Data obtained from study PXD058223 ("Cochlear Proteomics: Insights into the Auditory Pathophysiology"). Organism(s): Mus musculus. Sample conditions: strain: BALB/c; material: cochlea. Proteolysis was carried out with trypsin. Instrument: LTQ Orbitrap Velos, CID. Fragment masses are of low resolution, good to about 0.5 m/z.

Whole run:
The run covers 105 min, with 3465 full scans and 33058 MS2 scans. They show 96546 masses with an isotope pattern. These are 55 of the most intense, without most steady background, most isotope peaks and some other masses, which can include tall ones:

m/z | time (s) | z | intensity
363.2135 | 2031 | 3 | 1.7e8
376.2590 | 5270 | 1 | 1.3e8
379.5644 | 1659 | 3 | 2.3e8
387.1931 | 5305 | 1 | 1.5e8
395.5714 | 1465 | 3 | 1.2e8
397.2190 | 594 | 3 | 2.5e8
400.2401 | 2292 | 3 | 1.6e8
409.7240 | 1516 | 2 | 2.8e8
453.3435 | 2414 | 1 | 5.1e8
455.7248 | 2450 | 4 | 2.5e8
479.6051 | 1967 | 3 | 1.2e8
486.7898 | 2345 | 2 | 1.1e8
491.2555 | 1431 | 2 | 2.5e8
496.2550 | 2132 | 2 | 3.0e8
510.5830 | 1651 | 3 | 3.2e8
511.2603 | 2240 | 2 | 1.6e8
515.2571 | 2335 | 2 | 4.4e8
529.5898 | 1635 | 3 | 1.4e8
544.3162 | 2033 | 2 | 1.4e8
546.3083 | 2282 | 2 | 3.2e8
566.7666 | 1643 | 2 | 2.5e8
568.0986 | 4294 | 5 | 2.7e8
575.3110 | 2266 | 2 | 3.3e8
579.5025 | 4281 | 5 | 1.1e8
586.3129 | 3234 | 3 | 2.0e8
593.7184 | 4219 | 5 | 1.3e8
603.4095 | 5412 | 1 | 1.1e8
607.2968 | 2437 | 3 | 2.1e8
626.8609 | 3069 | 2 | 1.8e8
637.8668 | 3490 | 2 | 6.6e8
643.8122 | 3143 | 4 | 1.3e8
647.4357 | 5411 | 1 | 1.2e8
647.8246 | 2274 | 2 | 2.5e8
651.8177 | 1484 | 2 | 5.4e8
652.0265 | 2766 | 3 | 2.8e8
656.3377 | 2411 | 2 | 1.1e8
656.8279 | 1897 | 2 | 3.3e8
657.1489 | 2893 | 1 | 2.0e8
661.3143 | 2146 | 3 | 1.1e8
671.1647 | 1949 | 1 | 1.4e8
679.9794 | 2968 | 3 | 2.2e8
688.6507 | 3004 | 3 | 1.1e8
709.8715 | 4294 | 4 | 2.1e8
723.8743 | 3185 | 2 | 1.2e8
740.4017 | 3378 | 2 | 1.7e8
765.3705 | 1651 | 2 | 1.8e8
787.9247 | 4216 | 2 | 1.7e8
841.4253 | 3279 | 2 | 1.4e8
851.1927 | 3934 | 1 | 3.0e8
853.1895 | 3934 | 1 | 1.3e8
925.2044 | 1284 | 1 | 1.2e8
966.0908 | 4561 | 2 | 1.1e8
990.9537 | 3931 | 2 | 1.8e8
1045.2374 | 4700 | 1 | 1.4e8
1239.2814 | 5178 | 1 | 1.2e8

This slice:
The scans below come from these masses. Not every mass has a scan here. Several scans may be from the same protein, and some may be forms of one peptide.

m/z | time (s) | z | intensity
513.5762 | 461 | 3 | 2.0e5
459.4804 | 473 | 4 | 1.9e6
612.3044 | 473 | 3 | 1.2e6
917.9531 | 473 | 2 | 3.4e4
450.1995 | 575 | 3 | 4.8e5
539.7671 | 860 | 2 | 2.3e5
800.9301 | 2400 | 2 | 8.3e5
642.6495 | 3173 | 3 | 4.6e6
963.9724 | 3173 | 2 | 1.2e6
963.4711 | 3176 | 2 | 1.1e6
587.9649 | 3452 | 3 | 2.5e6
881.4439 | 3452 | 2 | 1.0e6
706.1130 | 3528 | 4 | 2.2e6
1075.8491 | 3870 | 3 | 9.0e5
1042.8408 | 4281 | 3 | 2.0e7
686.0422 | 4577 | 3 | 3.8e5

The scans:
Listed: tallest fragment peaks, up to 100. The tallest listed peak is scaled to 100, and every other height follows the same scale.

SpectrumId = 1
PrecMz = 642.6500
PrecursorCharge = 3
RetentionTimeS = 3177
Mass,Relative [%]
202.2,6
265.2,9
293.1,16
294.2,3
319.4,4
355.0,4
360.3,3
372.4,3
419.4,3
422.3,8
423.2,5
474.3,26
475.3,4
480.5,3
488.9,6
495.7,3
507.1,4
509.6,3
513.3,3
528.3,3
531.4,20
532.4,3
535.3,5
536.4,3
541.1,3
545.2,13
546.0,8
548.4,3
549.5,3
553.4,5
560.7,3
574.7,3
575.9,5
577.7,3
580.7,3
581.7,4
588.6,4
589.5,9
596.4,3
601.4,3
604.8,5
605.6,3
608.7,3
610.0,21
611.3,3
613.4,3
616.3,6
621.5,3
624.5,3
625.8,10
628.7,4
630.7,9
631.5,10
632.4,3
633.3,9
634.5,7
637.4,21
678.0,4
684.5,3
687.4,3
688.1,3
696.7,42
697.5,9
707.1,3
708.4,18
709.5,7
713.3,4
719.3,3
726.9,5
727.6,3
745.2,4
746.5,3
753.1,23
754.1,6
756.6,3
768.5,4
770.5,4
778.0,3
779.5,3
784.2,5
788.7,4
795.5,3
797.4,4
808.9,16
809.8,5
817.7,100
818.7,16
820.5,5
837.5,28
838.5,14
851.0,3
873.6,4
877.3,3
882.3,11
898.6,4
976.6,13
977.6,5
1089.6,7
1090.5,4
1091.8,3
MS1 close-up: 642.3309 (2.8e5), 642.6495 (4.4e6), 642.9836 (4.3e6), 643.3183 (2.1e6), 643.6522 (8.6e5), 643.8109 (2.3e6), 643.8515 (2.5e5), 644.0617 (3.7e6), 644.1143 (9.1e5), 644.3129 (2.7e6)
Interpreted peaks: 360.3 = y3, 474.3 = y4, 637.4 = y5, 708.4 = y6, 837.5 = y7, 589.5 = y10++, 696.7 = y12++, 753.1 = y13++, 817.7 = y14++, 882.3 = y15++, 293.1 = b2, 422.3 = b3, 535.3 = b4, 976.6 = b8, 1089.6 = b9, 610.0 = b10++, 265.2 = a2, 475.3 = y4 iso1, 709.5 = y6 iso1, 838.5 = y7 iso1, 977.6 = b8 iso1, 1090.5 = b9 iso1
Match: YEEIVDRAIEAYNQGR (confident)

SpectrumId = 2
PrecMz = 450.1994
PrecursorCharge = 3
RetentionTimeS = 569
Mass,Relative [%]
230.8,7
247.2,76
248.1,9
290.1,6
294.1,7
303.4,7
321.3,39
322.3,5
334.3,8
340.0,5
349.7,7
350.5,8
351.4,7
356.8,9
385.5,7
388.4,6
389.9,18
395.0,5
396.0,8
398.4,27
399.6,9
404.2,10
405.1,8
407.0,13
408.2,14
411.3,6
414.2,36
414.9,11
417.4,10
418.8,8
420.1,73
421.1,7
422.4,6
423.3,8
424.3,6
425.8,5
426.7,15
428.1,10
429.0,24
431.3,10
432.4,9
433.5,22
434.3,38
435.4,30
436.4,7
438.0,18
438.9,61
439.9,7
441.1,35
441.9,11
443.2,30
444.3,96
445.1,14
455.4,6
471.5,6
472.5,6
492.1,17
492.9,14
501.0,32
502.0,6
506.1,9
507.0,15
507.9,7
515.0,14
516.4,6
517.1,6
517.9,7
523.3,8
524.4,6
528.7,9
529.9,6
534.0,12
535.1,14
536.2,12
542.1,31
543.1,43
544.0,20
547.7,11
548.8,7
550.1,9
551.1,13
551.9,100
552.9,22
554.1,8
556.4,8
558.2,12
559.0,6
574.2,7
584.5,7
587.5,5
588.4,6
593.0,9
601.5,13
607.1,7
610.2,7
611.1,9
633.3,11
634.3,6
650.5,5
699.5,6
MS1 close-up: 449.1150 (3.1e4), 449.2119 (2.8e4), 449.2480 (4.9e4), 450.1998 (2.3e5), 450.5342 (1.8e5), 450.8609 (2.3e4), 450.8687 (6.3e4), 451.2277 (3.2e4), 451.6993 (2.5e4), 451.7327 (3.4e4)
Interpreted peaks: nothing assigned
Match: unassigned

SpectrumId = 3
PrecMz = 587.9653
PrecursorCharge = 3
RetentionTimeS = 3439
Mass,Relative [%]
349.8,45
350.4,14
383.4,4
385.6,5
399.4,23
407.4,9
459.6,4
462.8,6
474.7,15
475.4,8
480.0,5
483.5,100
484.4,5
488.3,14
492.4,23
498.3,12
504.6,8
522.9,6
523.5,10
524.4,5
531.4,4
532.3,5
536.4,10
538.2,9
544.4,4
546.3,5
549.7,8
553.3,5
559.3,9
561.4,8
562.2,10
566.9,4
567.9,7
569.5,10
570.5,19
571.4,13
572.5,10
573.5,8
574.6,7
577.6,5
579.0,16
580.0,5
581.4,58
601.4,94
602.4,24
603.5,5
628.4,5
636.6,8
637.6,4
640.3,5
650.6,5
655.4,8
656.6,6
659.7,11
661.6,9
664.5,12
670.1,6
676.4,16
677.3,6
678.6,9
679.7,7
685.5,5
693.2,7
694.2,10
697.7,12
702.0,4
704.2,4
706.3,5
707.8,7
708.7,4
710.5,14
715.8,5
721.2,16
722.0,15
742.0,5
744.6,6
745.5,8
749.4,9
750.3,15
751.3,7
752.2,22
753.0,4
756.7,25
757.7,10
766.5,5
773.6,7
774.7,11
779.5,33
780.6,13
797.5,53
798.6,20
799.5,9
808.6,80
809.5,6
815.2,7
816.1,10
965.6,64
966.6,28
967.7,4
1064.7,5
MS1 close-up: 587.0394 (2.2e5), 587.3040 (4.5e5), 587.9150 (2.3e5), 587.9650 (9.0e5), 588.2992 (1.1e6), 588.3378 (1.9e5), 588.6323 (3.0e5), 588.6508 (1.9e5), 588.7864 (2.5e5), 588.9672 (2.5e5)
Interpreted peaks: 407.4 = y3, 536.4 = y4, 664.5 = y5, 779.5 = y6, 965.6 = y7, 483.5 = y7++, 1064.7 = y8, 581.4 = y9++, 488.3 = b4, 601.4 = b5, 349.8 = b6++, 797.5 = b7, 399.4 = b7++, 492.4 = b8++, 678.6 = b11++, 752.2 = b12++, 808.6 = b13++, 602.4 = b5 iso1, 780.6 = y6 iso1, 798.6 = b7 iso1, 966.6 = y7 iso1
Match: RTDDIPVWDQEFLK (confident)

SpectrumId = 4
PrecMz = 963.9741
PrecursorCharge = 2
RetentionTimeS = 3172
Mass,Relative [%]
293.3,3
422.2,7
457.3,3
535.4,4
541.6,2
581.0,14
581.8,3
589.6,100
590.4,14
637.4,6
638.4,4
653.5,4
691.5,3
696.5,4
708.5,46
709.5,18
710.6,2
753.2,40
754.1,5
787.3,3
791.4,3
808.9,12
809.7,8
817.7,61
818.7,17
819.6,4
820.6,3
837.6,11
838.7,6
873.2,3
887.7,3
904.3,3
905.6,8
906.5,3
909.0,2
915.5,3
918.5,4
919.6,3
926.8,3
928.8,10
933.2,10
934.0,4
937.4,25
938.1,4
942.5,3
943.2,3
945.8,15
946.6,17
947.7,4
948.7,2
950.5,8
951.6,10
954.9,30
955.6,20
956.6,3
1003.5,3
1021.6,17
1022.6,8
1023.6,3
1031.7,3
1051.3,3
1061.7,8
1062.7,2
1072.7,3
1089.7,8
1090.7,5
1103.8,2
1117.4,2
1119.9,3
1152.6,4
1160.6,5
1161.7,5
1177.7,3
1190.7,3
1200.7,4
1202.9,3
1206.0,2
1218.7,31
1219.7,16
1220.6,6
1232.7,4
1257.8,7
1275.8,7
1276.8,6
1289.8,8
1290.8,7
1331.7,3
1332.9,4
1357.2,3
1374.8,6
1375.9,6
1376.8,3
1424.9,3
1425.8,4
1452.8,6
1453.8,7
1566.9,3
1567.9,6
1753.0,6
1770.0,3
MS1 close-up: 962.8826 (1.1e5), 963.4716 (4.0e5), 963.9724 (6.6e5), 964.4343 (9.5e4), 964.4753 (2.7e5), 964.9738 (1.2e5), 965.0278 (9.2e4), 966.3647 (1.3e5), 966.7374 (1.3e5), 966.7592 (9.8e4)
Interpreted peaks: 637.4 = y5, 708.5 = y6, 837.6 = y7, 950.5 = y8, 1021.6 = y9, 1177.7 = y10, 589.6 = y10++, 696.5 = y12++, 753.2 = y13++, 817.7 = y14++, 293.3 = b2, 422.2 = b3, 535.4 = b4, 905.6 = b7, 1089.7 = b9, 1218.7 = b10, 1289.8 = b11, 1452.8 = b12, 1566.9 = b13, 457.3 = y4-NH3, 691.5 = y6-NH3, 1003.5 = y9-H2O, 1160.6 = y10-NH3, 1275.8 = y11-NH3, 1374.8 = y12-NH3, 887.7 = b7-H2O, 1072.7 = b9-NH3, 1200.7 = b10-H2O, 1061.7 = a9, 954.9 = precursor-H2O++, 709.5 = y6 iso1, 838.7 = y7 iso1, 906.5 = b7 iso1, 1022.6 = y9 iso1, 1090.7 = b9 iso1, 1219.7 = b10 iso1, 1276.8 = y11-NH3 iso1, 1290.8 = b11 iso1, 1375.9 = y12-NH3 iso1, 1453.8 = b12 iso1
Match: YEEIVDRAIEAYNQGR isolated at M+1 (confident)

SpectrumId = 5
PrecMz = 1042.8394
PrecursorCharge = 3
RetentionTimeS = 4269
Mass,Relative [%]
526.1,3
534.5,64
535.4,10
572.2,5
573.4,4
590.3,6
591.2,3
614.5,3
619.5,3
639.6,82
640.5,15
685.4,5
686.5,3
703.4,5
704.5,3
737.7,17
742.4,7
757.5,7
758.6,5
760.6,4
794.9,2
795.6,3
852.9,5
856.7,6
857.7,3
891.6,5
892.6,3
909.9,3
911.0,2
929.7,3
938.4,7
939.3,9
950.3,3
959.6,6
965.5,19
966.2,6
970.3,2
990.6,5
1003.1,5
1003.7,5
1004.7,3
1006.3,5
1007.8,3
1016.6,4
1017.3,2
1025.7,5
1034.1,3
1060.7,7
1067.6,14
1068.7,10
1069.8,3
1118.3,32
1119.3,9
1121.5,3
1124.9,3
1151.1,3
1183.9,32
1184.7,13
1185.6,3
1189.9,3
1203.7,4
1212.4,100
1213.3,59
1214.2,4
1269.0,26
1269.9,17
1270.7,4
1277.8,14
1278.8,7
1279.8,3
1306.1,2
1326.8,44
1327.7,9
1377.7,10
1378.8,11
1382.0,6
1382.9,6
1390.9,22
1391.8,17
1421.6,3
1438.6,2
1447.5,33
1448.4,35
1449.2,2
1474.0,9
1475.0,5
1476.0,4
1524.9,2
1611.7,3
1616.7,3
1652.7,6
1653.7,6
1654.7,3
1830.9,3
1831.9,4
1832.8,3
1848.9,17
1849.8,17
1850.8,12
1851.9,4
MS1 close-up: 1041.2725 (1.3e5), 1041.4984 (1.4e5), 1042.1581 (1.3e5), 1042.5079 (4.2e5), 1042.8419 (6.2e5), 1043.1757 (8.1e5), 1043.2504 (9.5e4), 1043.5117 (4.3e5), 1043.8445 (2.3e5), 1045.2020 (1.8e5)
Interpreted peaks: 757.5 = y7, 856.7 = y8, 1377.7 = y13, 737.7 = y14++, 795.6 = y15++, 939.3 = y18++, 1118.3 = y21++, 1183.9 = y22++, 1212.4 = y23++, 1326.8 = y25++, 1390.9 = y26++, 1447.5 = y27++, 965.5 = y27+++, 590.3 = b5, 703.4 = b6, 891.6 = b8, 1006.3 = b9, 1121.5 = b10, 1652.7 = b15, 1848.9 = b17, 742.4 = b7-H2O, 1269.0 = y24++ or b24-H2O++, 591.2 = b5 iso1, 704.5 = b6 iso1, 857.7 = y8 iso1, 892.6 = b8 iso1, 1653.7 = b15 iso1, 1849.8 = b17 iso1
Match: TMLEDLGMDDEGDDDPVPLPN(deam)VNAAILKK (tentative) or TMLEDLGMDDEGDDDPVPLPNVNAAILKK isolated at M+1 (doubtful) or TMLEDLGMDDEGDDDPVPLPNVN(deam)AAILKK (doubtful)

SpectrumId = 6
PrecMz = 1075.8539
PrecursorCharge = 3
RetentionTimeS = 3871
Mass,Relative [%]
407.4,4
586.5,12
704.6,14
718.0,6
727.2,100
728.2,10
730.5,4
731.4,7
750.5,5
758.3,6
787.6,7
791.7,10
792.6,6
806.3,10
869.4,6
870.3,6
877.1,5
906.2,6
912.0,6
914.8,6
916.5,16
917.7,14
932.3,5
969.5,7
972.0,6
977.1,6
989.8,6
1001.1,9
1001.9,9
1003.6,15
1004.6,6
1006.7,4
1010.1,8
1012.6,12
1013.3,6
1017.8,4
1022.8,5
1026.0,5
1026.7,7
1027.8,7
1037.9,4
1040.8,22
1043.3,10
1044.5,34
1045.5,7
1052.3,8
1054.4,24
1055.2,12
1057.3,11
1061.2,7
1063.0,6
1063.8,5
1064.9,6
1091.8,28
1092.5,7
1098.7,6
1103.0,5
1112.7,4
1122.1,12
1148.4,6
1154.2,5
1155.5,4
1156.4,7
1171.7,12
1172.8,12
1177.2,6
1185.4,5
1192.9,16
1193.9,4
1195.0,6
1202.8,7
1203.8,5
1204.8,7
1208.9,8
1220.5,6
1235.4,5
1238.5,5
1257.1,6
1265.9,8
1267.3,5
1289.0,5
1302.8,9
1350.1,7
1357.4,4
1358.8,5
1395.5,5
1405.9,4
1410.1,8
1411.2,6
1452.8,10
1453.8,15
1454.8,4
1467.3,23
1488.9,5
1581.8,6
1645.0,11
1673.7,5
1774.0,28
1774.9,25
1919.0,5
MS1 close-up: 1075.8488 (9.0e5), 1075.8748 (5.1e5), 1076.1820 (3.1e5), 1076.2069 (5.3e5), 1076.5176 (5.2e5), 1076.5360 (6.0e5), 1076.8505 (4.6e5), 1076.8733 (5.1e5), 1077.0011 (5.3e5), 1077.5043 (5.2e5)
Interpreted peaks: 704.6 = y6, 916.5 = y8, 1003.6 = y9, 1171.7 = y11, 586.5 = y11++, 1452.8 = y14, 727.2 = y14++, 1581.8 = y15, 791.7 = y15++, 969.5 = y19++, 1043.3 = y20++, 1091.8 = y21++, 1148.4 = y22++, 1220.5 = y24++, 787.6 = b7, 1044.5 = b10, 1488.9 = b14, 1645.0 = b16, 1774.0 = b17, 1004.6 = y9 iso1, 1045.5 = b10 iso1, 1774.9 = b17 iso1
Match: SVVQDEESGLPFEAGVEPPSPASPDSVTELR (fairly confident)

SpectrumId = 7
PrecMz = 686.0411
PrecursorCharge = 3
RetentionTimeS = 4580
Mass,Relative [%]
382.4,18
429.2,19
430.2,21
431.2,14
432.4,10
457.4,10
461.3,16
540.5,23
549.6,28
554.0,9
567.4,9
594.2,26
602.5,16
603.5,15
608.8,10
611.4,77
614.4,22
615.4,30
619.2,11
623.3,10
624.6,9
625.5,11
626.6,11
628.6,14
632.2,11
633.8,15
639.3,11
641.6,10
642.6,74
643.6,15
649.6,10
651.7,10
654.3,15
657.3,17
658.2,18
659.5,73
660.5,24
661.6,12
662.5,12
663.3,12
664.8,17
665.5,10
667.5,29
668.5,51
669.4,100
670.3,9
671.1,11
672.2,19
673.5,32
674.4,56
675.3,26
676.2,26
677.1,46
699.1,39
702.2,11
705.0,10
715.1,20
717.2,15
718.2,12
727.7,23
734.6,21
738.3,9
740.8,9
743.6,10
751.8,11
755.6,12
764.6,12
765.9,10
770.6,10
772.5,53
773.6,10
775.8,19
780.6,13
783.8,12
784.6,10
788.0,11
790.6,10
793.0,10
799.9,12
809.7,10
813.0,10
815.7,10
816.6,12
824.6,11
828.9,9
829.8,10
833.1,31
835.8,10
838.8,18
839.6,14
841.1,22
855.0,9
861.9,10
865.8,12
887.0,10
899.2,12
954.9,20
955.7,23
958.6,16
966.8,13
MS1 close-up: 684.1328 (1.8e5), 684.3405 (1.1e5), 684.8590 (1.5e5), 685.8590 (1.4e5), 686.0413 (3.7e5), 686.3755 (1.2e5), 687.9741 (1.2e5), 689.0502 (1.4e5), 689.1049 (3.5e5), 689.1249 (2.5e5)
Interpreted peaks: 602.5 = y5, 659.5 = y6, 772.5 = y7, 958.6 = y8, 665.5 = y11++, 715.1 = y12++, 642.6 = b10++, 699.1 = b11++, 841.1 = b14++, 660.5 = y6 iso1, 773.6 = y7 iso1
Match: QIKQEVEELWIGLNDLK isolated at M+1 (doubtful) or Q(deam)IKQEVEELWIGLNDLK (doubtful) or QIKQ(deam)EVEELWIGLNDLK (doubtful)

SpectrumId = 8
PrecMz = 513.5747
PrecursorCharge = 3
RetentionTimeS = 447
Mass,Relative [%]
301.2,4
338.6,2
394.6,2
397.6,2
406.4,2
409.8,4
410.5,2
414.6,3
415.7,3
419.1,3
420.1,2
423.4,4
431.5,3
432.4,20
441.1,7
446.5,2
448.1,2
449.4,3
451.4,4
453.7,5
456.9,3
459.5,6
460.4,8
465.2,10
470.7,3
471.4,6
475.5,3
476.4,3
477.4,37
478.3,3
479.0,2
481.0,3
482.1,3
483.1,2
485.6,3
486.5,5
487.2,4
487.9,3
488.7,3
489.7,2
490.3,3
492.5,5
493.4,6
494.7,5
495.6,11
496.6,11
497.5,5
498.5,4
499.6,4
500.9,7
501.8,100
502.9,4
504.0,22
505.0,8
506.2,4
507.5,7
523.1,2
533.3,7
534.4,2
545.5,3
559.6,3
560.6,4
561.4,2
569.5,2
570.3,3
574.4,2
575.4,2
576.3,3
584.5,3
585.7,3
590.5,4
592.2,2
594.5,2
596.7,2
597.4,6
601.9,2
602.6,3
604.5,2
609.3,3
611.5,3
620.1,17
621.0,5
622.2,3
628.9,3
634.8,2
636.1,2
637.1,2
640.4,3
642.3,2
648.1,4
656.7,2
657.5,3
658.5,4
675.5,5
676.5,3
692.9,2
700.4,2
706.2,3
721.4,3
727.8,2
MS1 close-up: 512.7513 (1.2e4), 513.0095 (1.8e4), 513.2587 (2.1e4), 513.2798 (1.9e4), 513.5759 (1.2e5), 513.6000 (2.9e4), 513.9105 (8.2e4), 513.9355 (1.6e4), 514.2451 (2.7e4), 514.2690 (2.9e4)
Interpreted peaks: 533.3 = y4, 620.1 = y5, 504.0 = b8++, 432.4 = y3 or y7-H2O++, 534.4 = y4 iso1, 621.0 = y5 iso1
Match: (cam)-IKETEC(cam)TSTQER (doubtful) or IKETE(cam)C(cam)TSTQER (doubtful) or IKE(cam)TEC(cam)TSTQER (doubtful)

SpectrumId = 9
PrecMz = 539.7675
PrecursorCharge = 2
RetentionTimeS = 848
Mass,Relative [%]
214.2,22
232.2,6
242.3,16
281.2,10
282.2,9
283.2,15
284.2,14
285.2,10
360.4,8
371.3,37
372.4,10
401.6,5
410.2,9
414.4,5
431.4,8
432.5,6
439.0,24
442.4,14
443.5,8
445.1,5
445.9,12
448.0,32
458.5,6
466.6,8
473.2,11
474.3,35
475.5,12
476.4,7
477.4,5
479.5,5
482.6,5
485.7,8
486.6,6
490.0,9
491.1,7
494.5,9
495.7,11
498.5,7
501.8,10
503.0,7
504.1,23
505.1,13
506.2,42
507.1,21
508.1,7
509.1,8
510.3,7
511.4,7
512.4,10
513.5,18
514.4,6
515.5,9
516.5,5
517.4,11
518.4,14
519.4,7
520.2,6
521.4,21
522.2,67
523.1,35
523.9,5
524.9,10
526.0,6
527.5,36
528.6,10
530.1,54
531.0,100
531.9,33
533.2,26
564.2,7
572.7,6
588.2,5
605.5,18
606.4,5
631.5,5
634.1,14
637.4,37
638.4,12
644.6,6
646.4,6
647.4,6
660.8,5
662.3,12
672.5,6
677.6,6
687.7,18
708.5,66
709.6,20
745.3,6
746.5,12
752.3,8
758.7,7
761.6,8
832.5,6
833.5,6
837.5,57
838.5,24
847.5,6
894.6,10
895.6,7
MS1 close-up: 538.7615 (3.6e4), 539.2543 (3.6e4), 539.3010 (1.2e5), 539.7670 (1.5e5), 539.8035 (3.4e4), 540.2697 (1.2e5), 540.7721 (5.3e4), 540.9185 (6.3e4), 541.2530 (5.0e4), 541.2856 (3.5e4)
Compared with scan 1, the neutral mass is about 847.41 Da lighter. Shared peaks include scan 1's y3, y4, y5, y6 and y7. Moved by the same mass: scan 1's b9 to 242.3 (b2 here).
Interpreted peaks: 232.2 = y2, 360.4 = y3, 474.3 = y4, 637.4 = y5, 708.5 = y6, 837.5 = y7, 242.3 = b2, 371.3 = b3, 442.4 = b4, 605.5 = b5, 847.5 = b7, 414.4 = a4, 214.2 = a2 or y2-H2O, 531.0 = precursor-H2O++, 372.4 = b3 iso1, 606.4 = b5 iso1, 638.4 = y5 iso1, 709.6 = y6 iso1, 838.5 = y7 iso1
Match: (cam)-AIEAYNQGR (leaning)

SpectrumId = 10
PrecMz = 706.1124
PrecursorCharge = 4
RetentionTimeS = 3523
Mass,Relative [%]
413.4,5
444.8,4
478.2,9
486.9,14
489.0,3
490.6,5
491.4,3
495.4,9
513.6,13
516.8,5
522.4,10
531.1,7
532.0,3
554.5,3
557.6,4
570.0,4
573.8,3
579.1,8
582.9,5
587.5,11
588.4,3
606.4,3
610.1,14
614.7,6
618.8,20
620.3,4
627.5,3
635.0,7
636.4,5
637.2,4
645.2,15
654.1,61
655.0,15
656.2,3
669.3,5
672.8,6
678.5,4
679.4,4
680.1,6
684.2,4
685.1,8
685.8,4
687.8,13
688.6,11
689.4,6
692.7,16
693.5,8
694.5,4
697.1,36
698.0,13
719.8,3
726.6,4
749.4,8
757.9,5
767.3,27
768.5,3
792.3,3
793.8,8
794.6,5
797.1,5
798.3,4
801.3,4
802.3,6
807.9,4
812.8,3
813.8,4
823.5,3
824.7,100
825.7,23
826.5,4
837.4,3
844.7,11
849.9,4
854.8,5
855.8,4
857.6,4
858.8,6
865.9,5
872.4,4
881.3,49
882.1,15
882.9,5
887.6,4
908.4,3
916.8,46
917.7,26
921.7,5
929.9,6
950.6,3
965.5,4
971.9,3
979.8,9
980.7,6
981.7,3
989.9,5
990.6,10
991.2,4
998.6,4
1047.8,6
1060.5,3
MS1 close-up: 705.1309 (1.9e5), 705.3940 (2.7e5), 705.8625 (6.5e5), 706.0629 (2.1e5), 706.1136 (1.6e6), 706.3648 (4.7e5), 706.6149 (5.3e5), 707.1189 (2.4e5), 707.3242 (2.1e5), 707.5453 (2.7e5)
Interpreted peaks: 669.3 = y5, 618.8 = y10++, 824.7 = y14++, 881.3 = y15++, 916.8 = y16++, 990.6 = y17++, 495.4 = b8++, 1060.5 = b9, 587.5 = b10++, 793.8 = b14++, 767.3 = y6-NH3 or y13++
Match: QKEVNENFAIDLIAQQPVN(deam)EVEHR (tentative) or QKEVNENFAIDLIAQ(deam)QPVNEVEHR (doubtful) or QKEVNENFAIDLIAQQ(deam)PVNEVEHR (doubtful)

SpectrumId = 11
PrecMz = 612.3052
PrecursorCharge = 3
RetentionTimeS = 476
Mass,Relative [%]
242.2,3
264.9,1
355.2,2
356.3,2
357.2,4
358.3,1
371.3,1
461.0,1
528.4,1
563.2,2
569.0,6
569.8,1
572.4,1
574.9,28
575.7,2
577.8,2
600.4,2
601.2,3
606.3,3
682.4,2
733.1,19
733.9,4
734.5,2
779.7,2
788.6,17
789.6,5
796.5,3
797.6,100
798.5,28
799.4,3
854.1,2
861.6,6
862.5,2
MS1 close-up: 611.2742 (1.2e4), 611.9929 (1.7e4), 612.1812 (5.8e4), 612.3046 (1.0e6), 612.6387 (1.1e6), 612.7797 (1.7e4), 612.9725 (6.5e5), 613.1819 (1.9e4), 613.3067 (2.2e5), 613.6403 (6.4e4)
Interpreted peaks: 733.1 = y12++, 797.6 = y13++, 861.6 = y14++, 574.9 = y14+++, 242.2 = b2, 601.2 = b5, 796.5 = b13++, 788.6 = y13-H2O++
Match: IKETEC(cam)TSTQERQPK (confident)

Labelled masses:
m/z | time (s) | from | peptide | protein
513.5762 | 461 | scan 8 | (cam)-IKETEC(cam)TSTQER (only a guess) | Ngp, if the peptide is right
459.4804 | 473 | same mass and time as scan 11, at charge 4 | IKETEC(cam)TSTQERQPK | Ngp
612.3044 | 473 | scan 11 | IKETEC(cam)TSTQERQPK | Ngp
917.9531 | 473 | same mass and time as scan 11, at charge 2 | IKETEC(cam)TSTQERQPK | Ngp
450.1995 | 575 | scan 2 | unlabelled | -
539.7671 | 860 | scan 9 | (cam)-AIEAYNQGR (uncertain) | Ngp, if the peptide is right
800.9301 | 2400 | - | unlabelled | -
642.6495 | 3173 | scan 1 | YEEIVDRAIEAYNQGR | Ngp
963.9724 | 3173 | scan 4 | YEEIVDRAIEAYNQGR isolated at M+1 | Ngp
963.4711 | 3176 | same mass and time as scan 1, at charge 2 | YEEIVDRAIEAYNQGR | Ngp
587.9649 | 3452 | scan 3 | RTDDIPVWDQEFLK | Skp1
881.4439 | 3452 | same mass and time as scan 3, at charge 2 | RTDDIPVWDQEFLK | Skp1
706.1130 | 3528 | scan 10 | QKEVNENFAIDLIAQQPVN(deam)EVEHR (site uncertain) | Ndufs6
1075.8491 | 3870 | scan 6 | SVVQDEESGLPFEAGVEPPSPASPDSVTELR | Niban2
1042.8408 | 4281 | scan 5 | TMLEDLGMDDEGDDDPVPLPN(deam)VNAAILKK (only a guess) | Skp1, if the peptide is right
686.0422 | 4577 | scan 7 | QIKQEVEELWIGLNDLK isolated at M+1 (modification uncertain) | Mrc2

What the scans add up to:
- Scans 1, 4 and 11: 2 peptides of Neutrophilic granule protein (Ngp, O08692). These scans cover residues 27-42 and 71-85 of its 167 residues. Scans 8 and 9 may belong here too.